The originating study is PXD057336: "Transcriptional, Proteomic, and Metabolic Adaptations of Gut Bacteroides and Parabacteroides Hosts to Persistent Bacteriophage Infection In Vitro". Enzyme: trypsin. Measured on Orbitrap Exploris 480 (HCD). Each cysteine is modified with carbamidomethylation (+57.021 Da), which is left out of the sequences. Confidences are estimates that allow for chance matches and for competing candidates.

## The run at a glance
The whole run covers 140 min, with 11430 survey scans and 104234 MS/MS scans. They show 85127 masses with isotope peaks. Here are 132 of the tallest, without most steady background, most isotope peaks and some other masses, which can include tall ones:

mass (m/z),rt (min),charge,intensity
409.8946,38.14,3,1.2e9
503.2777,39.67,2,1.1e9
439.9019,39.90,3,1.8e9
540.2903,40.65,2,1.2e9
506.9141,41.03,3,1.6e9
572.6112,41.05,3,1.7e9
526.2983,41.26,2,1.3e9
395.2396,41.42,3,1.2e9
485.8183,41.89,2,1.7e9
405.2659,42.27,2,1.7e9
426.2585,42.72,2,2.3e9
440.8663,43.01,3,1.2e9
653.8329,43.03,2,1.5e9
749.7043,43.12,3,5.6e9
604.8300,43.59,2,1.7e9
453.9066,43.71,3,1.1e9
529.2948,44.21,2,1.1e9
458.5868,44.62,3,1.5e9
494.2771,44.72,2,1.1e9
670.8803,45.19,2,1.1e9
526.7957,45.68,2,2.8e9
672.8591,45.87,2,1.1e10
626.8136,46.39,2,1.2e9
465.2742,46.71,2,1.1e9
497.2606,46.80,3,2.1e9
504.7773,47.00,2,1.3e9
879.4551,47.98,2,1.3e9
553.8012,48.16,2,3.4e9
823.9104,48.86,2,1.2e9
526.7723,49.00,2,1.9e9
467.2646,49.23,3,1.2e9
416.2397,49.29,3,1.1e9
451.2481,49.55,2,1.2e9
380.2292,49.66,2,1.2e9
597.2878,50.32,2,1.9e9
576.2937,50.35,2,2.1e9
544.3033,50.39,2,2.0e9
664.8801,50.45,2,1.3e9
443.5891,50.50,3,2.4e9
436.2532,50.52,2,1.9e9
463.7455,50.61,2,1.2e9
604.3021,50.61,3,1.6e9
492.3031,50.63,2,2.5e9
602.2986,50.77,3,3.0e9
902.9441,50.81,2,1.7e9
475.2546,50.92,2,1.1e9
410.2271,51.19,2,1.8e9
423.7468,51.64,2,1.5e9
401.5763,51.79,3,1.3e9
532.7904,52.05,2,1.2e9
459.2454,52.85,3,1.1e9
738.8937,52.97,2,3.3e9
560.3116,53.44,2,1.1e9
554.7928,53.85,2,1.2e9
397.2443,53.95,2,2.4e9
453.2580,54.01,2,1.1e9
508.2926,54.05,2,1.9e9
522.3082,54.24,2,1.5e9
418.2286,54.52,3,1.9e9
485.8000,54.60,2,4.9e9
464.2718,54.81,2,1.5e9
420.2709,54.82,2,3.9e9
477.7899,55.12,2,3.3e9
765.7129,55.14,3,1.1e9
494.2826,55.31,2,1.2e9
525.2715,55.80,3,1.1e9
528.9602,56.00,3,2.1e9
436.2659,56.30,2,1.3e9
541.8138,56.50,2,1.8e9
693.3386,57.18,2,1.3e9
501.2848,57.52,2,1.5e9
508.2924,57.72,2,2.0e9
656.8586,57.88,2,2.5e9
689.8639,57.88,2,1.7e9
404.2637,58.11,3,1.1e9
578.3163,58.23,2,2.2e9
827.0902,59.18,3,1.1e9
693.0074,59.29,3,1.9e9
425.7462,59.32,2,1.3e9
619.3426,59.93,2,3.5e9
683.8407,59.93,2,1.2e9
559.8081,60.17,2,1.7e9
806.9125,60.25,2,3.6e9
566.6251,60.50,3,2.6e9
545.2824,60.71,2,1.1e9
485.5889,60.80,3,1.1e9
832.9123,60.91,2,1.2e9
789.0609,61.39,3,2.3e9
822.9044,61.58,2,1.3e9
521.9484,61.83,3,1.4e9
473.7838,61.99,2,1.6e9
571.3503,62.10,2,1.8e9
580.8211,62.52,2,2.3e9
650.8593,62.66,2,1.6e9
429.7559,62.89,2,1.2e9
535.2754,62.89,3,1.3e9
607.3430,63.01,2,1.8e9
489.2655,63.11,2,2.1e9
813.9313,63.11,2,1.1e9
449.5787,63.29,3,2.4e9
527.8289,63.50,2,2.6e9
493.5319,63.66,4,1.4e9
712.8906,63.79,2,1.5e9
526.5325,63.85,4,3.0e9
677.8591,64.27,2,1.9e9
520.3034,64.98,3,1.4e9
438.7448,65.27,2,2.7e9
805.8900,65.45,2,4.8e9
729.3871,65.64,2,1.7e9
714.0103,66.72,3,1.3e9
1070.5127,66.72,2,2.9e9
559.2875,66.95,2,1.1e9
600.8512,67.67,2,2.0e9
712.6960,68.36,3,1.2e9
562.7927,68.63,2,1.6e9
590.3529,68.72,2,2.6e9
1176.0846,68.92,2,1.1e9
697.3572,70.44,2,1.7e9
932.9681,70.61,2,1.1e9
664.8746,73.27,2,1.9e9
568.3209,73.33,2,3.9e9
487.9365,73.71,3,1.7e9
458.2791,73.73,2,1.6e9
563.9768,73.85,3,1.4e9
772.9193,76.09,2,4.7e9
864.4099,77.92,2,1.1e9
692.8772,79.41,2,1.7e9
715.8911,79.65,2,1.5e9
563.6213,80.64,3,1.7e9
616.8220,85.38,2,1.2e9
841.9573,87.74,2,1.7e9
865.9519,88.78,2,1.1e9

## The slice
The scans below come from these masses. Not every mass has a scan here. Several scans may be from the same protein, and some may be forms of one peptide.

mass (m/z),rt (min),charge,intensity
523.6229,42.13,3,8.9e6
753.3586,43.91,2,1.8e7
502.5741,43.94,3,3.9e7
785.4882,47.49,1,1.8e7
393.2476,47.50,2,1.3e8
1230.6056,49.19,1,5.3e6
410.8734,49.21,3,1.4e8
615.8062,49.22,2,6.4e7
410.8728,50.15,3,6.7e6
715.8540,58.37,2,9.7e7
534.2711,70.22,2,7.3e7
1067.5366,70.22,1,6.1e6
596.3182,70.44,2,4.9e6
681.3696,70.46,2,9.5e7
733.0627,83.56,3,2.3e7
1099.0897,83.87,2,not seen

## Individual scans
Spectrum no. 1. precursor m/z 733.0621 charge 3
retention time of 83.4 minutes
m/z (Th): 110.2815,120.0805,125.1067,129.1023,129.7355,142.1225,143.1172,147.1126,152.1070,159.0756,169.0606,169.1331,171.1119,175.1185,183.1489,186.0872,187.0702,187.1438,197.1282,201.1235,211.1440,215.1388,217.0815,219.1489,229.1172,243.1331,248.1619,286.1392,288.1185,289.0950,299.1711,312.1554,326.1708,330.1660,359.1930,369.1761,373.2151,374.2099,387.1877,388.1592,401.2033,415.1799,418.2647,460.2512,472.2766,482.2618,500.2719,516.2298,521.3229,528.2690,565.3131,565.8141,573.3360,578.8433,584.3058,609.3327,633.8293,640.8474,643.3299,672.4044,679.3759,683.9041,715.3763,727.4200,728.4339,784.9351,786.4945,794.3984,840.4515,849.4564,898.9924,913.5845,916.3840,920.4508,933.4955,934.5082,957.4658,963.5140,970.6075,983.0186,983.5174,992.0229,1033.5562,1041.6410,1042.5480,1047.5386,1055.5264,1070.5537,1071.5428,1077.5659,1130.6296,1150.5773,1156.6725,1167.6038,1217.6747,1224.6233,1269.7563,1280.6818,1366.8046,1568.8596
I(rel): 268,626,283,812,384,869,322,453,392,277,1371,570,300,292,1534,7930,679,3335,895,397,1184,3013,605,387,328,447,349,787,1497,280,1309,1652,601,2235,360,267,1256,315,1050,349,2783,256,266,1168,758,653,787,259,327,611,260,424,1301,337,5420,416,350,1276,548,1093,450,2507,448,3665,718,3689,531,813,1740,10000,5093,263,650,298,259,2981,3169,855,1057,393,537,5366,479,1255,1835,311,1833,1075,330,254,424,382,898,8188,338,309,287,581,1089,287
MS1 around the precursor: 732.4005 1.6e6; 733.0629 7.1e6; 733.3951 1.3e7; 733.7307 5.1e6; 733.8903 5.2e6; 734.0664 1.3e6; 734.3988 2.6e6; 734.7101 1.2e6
Proposed sequence: LTDAVEDSPLDAGKLVLSPTR
P(correct): 99%
Assigned peaks: y16^2+ 849.46, y19^2+ 992.02, y17^2+ 898.99, y15^2+ 784.94, y14^2+ 727.42, a2 187.14, b2 215.14, y18^2+ 934.51, b4 401.20, y13^2+ 683.90, b3 330.17, y20^2+ 1042.55, y16-18^2+ 840.45, b3-18 312.16, internal-PL-28 183.15, internal-TDA 288.12, y5 573.34, y3 373.22, y10 1041.64, internal-PL 211.14, y4 460.25, y6 672.40, y13 1366.80, y9 970.61, internal-TDAV 387.19, y11 1156.67, b2-18 197.13, internal-DAV 286.14, b5 500.27, a5 472.28, internal-DA 187.07, b5-18 482.26, internal-TD 217.08, internal-PLD 326.17, y19-17^2+ 983.52, internal-LS 201.12, y19-18^2+ 983.02, y11^2+ 578.84, internal-VE 229.12, y10^2+ 521.32, internal-AV-28 143.12, internal-AV 171.11, y1 175.12, y12 1269.76, y15 1568.86, internal-DA-28 159.08, y8 913.58, internal-DAVE 415.18
Probably mixed in: GQLPIYDNFGITK (2+, m/z 733.39): y1 147.11, b2 186.09, y2 248.16, b3 299.17, y4 418.26, y6 679.38, y7 794.40, y8 957.47, y9 1070.55, y10 1167.60, y11 1280.68

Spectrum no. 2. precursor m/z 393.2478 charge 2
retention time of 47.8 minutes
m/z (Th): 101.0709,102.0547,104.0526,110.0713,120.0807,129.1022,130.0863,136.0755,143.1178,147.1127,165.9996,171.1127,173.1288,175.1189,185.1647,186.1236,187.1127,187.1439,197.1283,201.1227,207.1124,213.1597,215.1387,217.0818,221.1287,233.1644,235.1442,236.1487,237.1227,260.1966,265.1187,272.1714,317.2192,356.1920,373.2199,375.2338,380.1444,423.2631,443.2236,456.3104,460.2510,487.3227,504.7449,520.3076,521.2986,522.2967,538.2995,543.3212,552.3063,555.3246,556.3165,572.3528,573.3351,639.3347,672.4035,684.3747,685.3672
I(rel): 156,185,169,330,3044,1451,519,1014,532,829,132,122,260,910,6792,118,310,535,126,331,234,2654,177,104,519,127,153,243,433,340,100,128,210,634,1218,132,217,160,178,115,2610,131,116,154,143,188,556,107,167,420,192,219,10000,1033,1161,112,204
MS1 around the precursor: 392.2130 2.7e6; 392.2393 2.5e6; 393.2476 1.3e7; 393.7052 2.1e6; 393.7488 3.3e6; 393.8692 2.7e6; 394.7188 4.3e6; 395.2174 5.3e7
Against scan 1, the neutral mass is about 1411.68 Da lighter. The peaks in common include scan 1's y1, y3, y4, y5 and y6.
Proposed sequence: LVLSPTR
P(correct): 90%
Assigned peaks: y5 573.34, a2 185.16, b2 213.16, y4 460.25, y3 373.22, y6 672.40, y1 175.12, y3-17 356.19, y5-18 555.32, internal-LS 201.12, internal-LS-28 173.13, y4-17 443.22

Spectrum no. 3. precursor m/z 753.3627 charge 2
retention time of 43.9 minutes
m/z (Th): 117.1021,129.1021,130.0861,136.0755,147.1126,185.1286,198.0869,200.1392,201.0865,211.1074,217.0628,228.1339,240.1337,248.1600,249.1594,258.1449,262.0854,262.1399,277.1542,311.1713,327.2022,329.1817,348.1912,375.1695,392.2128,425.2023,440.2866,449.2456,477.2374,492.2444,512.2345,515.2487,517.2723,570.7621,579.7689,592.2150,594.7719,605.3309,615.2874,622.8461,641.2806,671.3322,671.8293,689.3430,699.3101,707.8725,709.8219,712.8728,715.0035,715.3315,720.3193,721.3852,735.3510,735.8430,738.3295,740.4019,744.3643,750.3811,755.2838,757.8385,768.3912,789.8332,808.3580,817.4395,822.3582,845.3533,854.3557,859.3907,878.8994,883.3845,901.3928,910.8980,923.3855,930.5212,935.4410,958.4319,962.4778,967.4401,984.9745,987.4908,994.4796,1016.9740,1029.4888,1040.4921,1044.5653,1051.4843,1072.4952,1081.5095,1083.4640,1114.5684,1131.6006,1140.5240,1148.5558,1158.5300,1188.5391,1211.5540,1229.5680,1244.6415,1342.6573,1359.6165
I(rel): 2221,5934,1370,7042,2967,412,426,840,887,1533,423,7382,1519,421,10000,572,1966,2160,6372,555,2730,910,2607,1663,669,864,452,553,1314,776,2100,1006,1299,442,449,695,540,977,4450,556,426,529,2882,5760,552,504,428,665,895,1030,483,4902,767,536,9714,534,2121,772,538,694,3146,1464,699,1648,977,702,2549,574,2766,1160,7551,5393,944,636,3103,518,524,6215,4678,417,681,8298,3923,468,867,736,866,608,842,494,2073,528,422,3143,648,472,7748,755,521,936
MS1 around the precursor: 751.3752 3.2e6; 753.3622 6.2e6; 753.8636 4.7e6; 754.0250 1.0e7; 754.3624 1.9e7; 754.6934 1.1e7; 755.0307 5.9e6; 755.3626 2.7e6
Proposed sequence: YLAEKYPESYDK
P(correct): 99%
Assigned peaks: a2 249.16, y6 738.33, y10 1229.57, y7 901.39, Imm-Y 136.08, b2 277.15, y1-18 129.10, y10^2+ 615.29, y8 1029.49, b6 768.39, y9 1158.53, y1 147.11, y11^2+ 671.83, b3 348.19, y2 262.14, y4 512.23, internal-EK-18 240.13, y1-17 130.09, b4 477.24, y7-18 883.38, y8^2+ 515.25, b5 605.33, b11 1359.62, internal-AEK 329.18, internal-AE 201.09, y3 425.20, internal-AEKY 492.24, b6-18 750.38, b8 994.48, b9 1081.51, internal-EK 258.14, internal-AEK-18 311.17, a6 740.40, y9-18 1140.52, y11 1342.66, y6-18 720.32, y10-18 1211.55, y9^2+ 579.77, y9-18^2+ 570.76, y5 641.28, internal-LA 185.13
Probably mixed in: M(ox)NLSNLKPAEGSTK (2+, m/z 753.38): y2 248.16, b2 262.09, b3 375.17, y4 392.21, y7 689.34, y8 817.44, y9 930.52, y10 1044.57, y11 1131.60

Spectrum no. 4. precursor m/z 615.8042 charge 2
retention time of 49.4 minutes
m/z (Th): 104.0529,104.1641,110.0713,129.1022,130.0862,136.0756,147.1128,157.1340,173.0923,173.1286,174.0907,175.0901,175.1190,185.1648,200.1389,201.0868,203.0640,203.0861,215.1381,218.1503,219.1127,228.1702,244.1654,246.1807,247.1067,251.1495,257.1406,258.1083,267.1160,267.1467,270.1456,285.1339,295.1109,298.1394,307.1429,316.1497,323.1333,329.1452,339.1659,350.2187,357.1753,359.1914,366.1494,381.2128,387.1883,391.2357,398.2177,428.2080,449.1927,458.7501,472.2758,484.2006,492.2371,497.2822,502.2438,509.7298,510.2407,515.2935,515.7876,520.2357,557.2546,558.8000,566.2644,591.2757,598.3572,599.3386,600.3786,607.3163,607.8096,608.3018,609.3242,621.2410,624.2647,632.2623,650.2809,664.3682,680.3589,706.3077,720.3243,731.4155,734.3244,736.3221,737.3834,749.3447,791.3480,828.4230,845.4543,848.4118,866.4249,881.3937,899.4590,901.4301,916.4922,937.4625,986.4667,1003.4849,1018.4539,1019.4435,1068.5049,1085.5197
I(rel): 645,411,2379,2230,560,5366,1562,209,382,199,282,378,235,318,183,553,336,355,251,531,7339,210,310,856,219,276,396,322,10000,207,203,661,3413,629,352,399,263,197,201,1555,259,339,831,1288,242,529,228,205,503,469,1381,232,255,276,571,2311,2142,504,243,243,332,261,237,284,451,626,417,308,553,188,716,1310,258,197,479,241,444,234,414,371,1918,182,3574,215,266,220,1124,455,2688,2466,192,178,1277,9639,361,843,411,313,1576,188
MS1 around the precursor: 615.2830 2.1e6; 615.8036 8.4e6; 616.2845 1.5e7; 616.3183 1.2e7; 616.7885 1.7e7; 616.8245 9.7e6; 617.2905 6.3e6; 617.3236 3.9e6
Proposed sequence: VLHFIGDNCR
P(correct): 90%
Assigned peaks: y7 881.39, Imm-H 110.07, y8^2+ 509.73, y6 734.32, b3 350.22, y5 621.24, y3 449.19, y8 1018.45, a2 185.16, b4 497.28, b9-17^2+ 520.24, y1 175.12
Probably mixed in: YMAEGAVEYAK (2+, m/z 616.29): y1 147.11, y2 218.15, b2 295.11, b3 366.15, y3 381.21, y5 609.32, y6 680.36, y7 737.38, y8 866.42, y9 937.46, y10 1068.50

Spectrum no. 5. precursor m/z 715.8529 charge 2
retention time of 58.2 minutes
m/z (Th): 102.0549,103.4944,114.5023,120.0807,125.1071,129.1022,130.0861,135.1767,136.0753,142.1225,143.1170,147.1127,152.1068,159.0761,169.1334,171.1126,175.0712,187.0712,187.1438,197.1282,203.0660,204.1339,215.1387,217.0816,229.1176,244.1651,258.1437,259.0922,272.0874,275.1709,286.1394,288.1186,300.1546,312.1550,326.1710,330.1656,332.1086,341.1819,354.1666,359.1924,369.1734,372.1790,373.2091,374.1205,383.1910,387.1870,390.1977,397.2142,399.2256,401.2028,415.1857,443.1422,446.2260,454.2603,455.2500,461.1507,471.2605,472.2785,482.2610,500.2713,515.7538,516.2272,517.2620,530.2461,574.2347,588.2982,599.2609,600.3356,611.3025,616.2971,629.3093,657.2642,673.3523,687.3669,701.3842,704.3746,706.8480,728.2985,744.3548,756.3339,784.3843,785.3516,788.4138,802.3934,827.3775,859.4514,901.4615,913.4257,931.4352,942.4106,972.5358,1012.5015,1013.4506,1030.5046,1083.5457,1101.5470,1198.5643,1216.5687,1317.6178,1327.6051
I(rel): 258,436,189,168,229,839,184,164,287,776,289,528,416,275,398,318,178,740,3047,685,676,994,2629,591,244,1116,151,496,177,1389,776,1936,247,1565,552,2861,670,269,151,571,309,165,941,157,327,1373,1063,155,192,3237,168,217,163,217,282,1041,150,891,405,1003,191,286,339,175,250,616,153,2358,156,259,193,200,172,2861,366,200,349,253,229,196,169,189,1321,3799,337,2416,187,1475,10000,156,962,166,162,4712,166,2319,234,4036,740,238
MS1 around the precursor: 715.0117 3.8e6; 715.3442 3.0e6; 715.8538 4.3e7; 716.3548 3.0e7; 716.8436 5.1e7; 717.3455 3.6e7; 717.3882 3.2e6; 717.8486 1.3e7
Compared with scan 1, this peptide measures about 766.47 Da lighter. Recurring here: scan 1's b2, b3, b4 and b5. Moved by the same mass: scan 1's y8 to 147.11 (y1 here), y9 to 204.13 (y2 here), y10 to 275.17 (y3 here), y11 to 390.20 (y4 here), y13 to 600.34 (y6 here).
Proposed sequence: LTDAVEDSPLDAGK
P(correct): 99%
Assigned peaks: y9 931.44, y10 1030.50, y12 1216.57, y8 802.39, b4 401.20, a2 187.14, b3 330.17, y7 687.37, b2 215.14, y6 600.34, y11 1101.55, internal-TDA 288.12, b3-18 312.16, y9-18 913.43, y3 275.17, internal-TDAV 387.19, y4 390.20, b5 500.27, y2 204.13, a4 373.21, a5 472.28, y1-18 129.10, internal-DAV 286.14, y13 1317.62, internal-DA 187.07, b2-18 197.13, internal-TD 217.08, internal-PLD 326.17, y1 147.11, b5-18 482.26, prec-18^2+ 706.85, b4-18 383.19, internal-AV 171.11, internal-AV-28 143.12, internal-DA-28 159.08, Imm-E 102.05, internal-AVE 300.15, internal-VE 229.12, y12-18 1198.56, b6 629.31, y10^2+ 515.75, y1-17 130.09, y8-18 784.38, y10-18 1012.50, b6-18 611.30, y3-17 258.14
Probably mixed in: SDEEIASLAASDPK (2+, m/z 716.84): b2 203.07, y2 244.17, b3 332.11, y3 359.19, y4 446.23, b4 461.15, y5 517.26, b5 574.23, y6 588.30, y7 701.38, y8 788.41, y9 859.45, y10 972.54

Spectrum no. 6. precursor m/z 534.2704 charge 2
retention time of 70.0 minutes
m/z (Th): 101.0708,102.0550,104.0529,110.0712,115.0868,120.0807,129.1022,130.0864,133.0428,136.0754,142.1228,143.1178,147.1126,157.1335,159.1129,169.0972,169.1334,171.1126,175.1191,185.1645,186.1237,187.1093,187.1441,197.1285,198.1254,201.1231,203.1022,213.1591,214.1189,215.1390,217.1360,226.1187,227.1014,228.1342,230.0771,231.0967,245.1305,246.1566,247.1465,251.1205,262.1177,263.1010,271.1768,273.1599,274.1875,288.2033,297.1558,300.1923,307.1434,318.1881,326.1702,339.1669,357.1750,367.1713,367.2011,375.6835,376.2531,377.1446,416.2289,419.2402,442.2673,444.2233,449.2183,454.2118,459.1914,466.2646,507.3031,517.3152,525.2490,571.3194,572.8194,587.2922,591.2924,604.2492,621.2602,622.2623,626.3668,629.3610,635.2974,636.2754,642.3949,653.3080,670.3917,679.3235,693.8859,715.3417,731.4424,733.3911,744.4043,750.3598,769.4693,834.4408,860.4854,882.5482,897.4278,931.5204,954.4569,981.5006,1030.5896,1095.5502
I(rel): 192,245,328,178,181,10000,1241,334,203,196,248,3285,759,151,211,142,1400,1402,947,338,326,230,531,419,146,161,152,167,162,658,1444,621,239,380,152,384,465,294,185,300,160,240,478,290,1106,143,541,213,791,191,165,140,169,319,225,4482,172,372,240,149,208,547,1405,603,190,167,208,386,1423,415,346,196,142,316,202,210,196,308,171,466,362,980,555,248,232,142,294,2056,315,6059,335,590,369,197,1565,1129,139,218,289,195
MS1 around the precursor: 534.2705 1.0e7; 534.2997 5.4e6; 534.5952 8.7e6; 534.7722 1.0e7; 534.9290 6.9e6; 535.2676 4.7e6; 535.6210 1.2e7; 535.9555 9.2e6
Proposed sequence: GIFPQAFCK
P(correct): 99%
Assigned peaks: Imm-F 120.08, y6 750.36, y6^2+ 375.68, a2 143.12, y7 897.43, y4 525.25, y7^2+ 449.22, b2 171.11, y1-18 129.10, y5 653.31, y2 307.14, y1 147.11, internal-PQ 226.12, y3 454.21, internal-FPQA 444.22, internal-PQA 297.16, y5-17 636.28, internal-FP 245.13, y1-17 130.09, y6-17^2+ 367.17, Imm-C(cam) 133.04, Imm-Q 101.07, internal-PQ-28 198.13
Probably mixed in: ITEINVAETLKDVR (3+, m/z 534.30): y1 175.12, b2 215.14, y2 274.19, y6 731.44, y7 860.49, y8 931.52, y9 1030.59

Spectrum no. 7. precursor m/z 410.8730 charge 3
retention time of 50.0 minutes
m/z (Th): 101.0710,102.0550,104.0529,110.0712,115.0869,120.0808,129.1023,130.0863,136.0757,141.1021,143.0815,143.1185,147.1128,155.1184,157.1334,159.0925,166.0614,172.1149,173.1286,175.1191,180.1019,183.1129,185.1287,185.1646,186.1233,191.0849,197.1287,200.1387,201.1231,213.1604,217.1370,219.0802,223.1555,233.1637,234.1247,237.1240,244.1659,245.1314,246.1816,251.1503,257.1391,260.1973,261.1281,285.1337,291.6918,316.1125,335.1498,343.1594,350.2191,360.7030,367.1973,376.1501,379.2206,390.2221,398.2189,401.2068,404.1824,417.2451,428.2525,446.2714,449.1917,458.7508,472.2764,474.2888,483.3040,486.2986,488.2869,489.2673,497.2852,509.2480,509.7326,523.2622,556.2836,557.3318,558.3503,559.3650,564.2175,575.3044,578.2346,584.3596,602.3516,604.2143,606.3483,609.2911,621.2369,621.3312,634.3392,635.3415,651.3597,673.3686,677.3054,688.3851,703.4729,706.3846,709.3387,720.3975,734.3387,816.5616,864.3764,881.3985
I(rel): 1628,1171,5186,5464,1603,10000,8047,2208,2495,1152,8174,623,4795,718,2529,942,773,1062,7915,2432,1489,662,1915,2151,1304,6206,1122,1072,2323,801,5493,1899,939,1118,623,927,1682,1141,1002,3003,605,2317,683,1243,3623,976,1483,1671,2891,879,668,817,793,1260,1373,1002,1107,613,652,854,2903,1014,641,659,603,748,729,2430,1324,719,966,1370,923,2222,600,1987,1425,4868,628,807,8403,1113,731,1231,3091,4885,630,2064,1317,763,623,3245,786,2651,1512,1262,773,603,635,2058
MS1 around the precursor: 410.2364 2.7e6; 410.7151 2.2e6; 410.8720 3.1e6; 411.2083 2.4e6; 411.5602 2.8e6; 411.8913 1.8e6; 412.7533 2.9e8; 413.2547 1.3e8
Same neutral mass as scan 4, in a different charge state. The peaks in common include scan 4's b3, b4, y1, y3, y5, y6, y7 and y8^2+.
Proposed sequence: VLHFIGDNCR
P(correct): 99%
Assigned peaks: Imm-F 120.08, Imm-H 110.07, y5 621.24, y3 449.19, b3 350.22, y1 175.12, a2 185.16, y7 881.40, y2 335.15, y4 564.22, internal-LHF 398.22, b4 497.29, y5-17 604.21, y8^2+ 509.73, b2 213.16, y6 734.34, y7-17 864.38

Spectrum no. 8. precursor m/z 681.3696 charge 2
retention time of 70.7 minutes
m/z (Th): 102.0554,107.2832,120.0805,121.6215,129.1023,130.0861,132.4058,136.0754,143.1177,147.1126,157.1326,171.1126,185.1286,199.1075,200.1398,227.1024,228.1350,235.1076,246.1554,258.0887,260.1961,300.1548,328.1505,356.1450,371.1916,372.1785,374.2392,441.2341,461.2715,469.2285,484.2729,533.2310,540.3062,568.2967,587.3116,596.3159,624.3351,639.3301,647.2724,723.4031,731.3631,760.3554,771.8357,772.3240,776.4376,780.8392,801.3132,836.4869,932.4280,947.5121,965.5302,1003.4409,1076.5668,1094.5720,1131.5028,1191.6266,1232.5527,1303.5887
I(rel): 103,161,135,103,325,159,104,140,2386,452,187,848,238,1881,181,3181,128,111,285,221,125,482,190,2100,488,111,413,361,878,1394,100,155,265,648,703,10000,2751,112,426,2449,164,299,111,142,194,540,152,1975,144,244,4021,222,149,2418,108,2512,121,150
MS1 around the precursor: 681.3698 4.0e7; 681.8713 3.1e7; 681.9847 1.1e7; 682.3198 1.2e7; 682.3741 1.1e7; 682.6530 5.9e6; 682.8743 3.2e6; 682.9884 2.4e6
Proposed sequence: AVPEELVYSGGLK
P(correct): 99%
Assigned peaks: y11^2+ 596.32, y9 965.53, internal-PE 227.10, y6 624.34, y11 1191.63, y7 723.40, y10 1094.57, a2 143.12, internal-PEE 356.15, y8 836.49, internal-PE-28 199.11, internal-PEEL 469.23, y5 461.27, b2 171.11, y11-18^2+ 587.31, internal-PEELV 568.30, y1 147.11, y4 374.24, y1-18 129.10, y9-18 947.51, internal-PEELVY 731.36, y1-17 130.09, y10-18 1076.57, Imm-Y 136.08, internal-GGL 228.14, y2 260.20, b6 639.33, internal-EEL 372.18, Imm-E 102.06
Probably mixed in: ADIALPCATQNELNGDDAR (3+, m/z 681.98): y2 246.16, b3 300.15, b4 371.19, b5 484.27, y5 533.23, y6 647.27, y7 760.36, y9 1003.44, y10 1131.50, y11 1232.55, y12 1303.59

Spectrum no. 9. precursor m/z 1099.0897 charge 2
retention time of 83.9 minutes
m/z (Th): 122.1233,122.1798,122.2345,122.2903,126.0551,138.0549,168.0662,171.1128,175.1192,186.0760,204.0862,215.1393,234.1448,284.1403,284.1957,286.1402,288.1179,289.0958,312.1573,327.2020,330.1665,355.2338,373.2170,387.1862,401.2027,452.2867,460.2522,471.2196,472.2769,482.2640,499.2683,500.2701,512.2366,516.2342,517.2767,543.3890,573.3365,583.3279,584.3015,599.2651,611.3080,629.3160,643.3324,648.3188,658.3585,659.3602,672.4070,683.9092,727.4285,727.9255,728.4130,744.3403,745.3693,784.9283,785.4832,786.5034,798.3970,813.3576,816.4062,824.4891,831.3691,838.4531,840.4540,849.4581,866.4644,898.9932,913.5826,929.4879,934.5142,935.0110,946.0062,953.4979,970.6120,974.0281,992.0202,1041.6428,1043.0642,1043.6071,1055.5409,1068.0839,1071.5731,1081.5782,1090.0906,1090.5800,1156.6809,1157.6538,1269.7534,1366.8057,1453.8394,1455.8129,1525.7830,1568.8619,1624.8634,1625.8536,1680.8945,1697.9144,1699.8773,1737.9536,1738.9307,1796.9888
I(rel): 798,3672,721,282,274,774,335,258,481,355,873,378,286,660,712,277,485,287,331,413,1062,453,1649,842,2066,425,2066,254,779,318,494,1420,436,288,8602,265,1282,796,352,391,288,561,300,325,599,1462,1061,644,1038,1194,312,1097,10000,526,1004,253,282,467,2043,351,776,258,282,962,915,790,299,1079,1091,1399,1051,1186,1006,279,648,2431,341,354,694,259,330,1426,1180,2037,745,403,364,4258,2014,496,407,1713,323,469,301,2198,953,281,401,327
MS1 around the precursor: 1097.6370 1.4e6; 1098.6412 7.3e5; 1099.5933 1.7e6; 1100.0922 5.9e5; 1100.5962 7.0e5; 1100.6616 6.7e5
Same neutral mass as scan 1, in a different charge state and at about the same time. Recurring here: that scan's y13^2+, y14^2+, y15, y15^2+, y16^2+, y17^2+, y18^2+ and y19^2+.
Proposed sequence: LTDAVEDSPLDAGKLVLSPTR
P(correct): 99%
Assigned peaks: y13 1366.81, y10 1041.64, y16 1697.91, b4 401.20, y4 460.25, prec-17^2+ 1090.58, y14 1453.84, y15 1568.86, y3 373.22, b5 500.27, y18^2+ isotope 935.01, y5 573.34, y14^2+ isotope 727.93, prec-18^2+ 1090.09, b7 744.34, y18^2+ 934.51, b3 330.17, y6 672.41, y14^2+ 727.43, y9 970.61, y7 785.48, y16^2+ 849.46, internal-TDAV 387.19, y17^2+ 898.99, a5 472.28, b8 831.37, y11 1156.68, y19^2+ 992.02, y13^2+ 683.91, b6 629.32, y15^2+ 784.93, internal-TDA 288.12, y1 175.12, b16 isotope 1625.85, b8-18 813.36, b15 1525.78, b2 215.14, y12 1269.75, b3-18 312.16, y17 1796.99, b16 1624.86, b5-18 482.26, y16-17 1680.89, y8 913.58, b6-18 611.31, y16-18^2+ 840.45, b17 1737.95, internal-DAV 286.14, internal-AV 171.11

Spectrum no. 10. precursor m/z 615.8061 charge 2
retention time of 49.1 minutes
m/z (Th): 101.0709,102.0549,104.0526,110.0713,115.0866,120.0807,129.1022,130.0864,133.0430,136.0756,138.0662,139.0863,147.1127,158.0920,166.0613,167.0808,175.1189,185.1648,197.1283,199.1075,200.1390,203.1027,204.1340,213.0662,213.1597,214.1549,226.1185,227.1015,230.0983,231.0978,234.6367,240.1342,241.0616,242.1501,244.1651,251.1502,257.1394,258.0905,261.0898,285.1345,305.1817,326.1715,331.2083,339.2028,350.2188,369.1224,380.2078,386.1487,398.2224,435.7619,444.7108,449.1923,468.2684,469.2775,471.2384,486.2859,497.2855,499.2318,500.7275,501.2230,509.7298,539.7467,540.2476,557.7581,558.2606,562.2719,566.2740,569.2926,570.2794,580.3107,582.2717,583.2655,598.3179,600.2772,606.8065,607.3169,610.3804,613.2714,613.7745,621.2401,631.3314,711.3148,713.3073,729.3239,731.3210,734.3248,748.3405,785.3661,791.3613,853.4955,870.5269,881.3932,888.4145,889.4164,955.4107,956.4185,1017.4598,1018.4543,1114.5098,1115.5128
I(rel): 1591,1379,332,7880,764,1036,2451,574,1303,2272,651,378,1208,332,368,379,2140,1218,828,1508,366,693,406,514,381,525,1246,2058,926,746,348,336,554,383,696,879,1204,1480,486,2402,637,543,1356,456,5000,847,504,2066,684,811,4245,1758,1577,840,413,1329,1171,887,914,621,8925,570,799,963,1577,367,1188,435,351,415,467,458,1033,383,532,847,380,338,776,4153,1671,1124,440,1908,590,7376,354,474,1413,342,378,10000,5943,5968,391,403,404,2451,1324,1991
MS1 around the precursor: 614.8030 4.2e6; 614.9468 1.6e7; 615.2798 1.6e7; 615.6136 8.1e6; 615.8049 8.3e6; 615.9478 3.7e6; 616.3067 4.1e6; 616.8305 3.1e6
The same neutral mass as scan 7, at another charge. Recurring here: that scan's b3, b4, y1, y3, y5, y6, y7 and y8^2+.
Proposed sequence: VLHFIGDNCR
P(correct): 99%
Assigned peaks: y7 881.39, y8^2+ 509.73, Imm-H 110.07, y6 734.32, b3 350.22, y5 621.24, y8 1018.45, internal-HF 285.13, y1 175.12, y3 449.19, y9-17 1114.51, Imm-C(cam) 133.04, a2 185.16, internal-HF-28 257.14, y9^2+ 566.27, b4 497.29, Imm-F 120.08, y9-17^2+ 557.76, y8-18^2+ 500.73, internal-LH 251.15, prec-18^2+ 606.81, b2 213.16, y1-17 158.09
Probably mixed in: CPQLTEPEPCYHGVR (3+, m/z 614.95): b2 258.09, y3 331.21, b3 386.15, y4 468.27, b4 499.23, b5 600.28, y5 631.33, b6 729.32, y6 791.36, y7 888.41, y8 1017.46

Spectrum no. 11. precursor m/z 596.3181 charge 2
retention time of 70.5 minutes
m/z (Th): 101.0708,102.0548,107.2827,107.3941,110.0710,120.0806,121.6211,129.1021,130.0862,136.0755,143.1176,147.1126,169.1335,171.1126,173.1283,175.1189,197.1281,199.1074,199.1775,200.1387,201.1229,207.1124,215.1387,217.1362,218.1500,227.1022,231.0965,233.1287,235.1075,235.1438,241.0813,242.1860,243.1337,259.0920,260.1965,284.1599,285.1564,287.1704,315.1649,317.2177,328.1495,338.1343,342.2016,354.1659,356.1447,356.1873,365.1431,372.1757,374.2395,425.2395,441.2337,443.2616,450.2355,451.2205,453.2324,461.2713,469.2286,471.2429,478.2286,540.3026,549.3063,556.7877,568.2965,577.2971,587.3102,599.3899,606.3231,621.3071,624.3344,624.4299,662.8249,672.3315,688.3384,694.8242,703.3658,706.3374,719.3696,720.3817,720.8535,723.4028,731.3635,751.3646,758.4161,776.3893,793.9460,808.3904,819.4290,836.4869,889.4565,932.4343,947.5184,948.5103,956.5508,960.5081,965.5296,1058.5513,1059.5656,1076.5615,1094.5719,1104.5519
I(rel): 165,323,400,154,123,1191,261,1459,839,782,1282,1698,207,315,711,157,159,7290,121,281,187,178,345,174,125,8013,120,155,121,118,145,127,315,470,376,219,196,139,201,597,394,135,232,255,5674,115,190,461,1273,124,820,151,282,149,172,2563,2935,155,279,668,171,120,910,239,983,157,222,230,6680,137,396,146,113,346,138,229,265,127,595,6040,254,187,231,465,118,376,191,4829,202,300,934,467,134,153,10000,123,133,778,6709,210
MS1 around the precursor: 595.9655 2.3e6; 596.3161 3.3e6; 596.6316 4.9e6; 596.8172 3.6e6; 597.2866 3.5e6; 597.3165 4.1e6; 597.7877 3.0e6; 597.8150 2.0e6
Against scan 8, this peptide measures about 170.10 Da lighter. The two peak together, so the shorter may have broken off the longer in the ion source. Recurring here: that scan's y2, y4, y5, y6, y7, y8, y9 and y10. Shifted by that mass: that scan's b6 to 469.23 (b4 here).
Proposed sequence: PEELVYSGGLK
P(correct): 99%
Assigned peaks: y9 965.53, b2 227.10, a2 199.11, y10 1094.57, y6 624.33, y7 723.40, b3 356.14, y8 836.49, b4 469.23, y5 461.27, y1 147.11, y1-18 129.10, internal-GL-28 143.12, y4 374.24, prec-18^2+ 587.31, y9-18 947.52, b5 568.30, y1-17 130.09, a4 441.23, Imm-Y 136.08, y10-18 1076.56, a5 540.30, y3 317.22, internal-EE 259.09, y9-17 948.51, internal-EEL 372.18, a3 328.15, y2 260.20, internal-EL-28 215.14, Imm-E 102.05, internal-GL 171.11, internal-EL 243.13, b9 932.43, internal-EEL-18 354.17, b6 731.36, internal-ELV 342.20, y6-18 606.32, internal-SGGL 315.16, internal-YSGG 365.14, internal-EELV 471.24, y5-18 443.26, b4-18 451.22, internal-EE-18 241.08, a6 703.37, b3-18 338.13, y2-18 242.19, internal-EE-28 231.10

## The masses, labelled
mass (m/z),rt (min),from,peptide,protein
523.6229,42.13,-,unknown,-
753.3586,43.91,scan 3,YLAEKYPESYDK,Phosphoribosylformylglycinamidine cyclo-ligase (A0A414LB32)
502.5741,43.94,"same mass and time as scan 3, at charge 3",YLAEKYPESYDK,Phosphoribosylformylglycinamidine cyclo-ligase (A0A414LB32)
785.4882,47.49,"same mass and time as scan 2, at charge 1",LVLSPTR,Phosphoribosylformylglycinamidine cyclo-ligase (A0A414LB32)
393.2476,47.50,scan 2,LVLSPTR,Phosphoribosylformylglycinamidine cyclo-ligase (A0A414LB32)
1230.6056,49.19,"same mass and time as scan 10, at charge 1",VLHFIGDNCR,Phosphoribosylformylglycinamidine cyclo-ligase (A0A414LB32)
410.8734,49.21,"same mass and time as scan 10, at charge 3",VLHFIGDNCR,Phosphoribosylformylglycinamidine cyclo-ligase (A0A414LB32)
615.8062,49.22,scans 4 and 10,VLHFIGDNCR,Phosphoribosylformylglycinamidine cyclo-ligase (A0A414LB32)
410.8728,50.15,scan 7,VLHFIGDNCR,Phosphoribosylformylglycinamidine cyclo-ligase (A0A414LB32)
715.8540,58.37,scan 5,LTDAVEDSPLDAGK,Phosphoribosylformylglycinamidine cyclo-ligase (A0A414LB32)
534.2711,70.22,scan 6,GIFPQAFCK,Phosphoribosylformylglycinamidine cyclo-ligase (A0A414LB32)
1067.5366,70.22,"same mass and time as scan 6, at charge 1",GIFPQAFCK,Phosphoribosylformylglycinamidine cyclo-ligase (A0A414LB32)
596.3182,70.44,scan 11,PEELVYSGGLK,Phosphoribosylformylglycinamidine cyclo-ligase (A0A414LB32)
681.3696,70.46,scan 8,AVPEELVYSGGLK,Phosphoribosylformylglycinamidine cyclo-ligase (A0A414LB32)
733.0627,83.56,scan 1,LTDAVEDSPLDAGKLVLSPTR,Phosphoribosylformylglycinamidine cyclo-ligase (A0A414LB32)
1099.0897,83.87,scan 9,LTDAVEDSPLDAGKLVLSPTR,Phosphoribosylformylglycinamidine cyclo-ligase (A0A414LB32)

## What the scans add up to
- Scans 1, 2, 3, 4, 5, 6, 7, 8, 9, 10 and 11: 8 peptides of Phosphoribosylformylglycinamidine cyclo-ligase (DW712_10475, A0A414LB32, Bacteroides intestinalis). These scans cover residues 28-36, 219-264 and 295-304 of its 389 residues.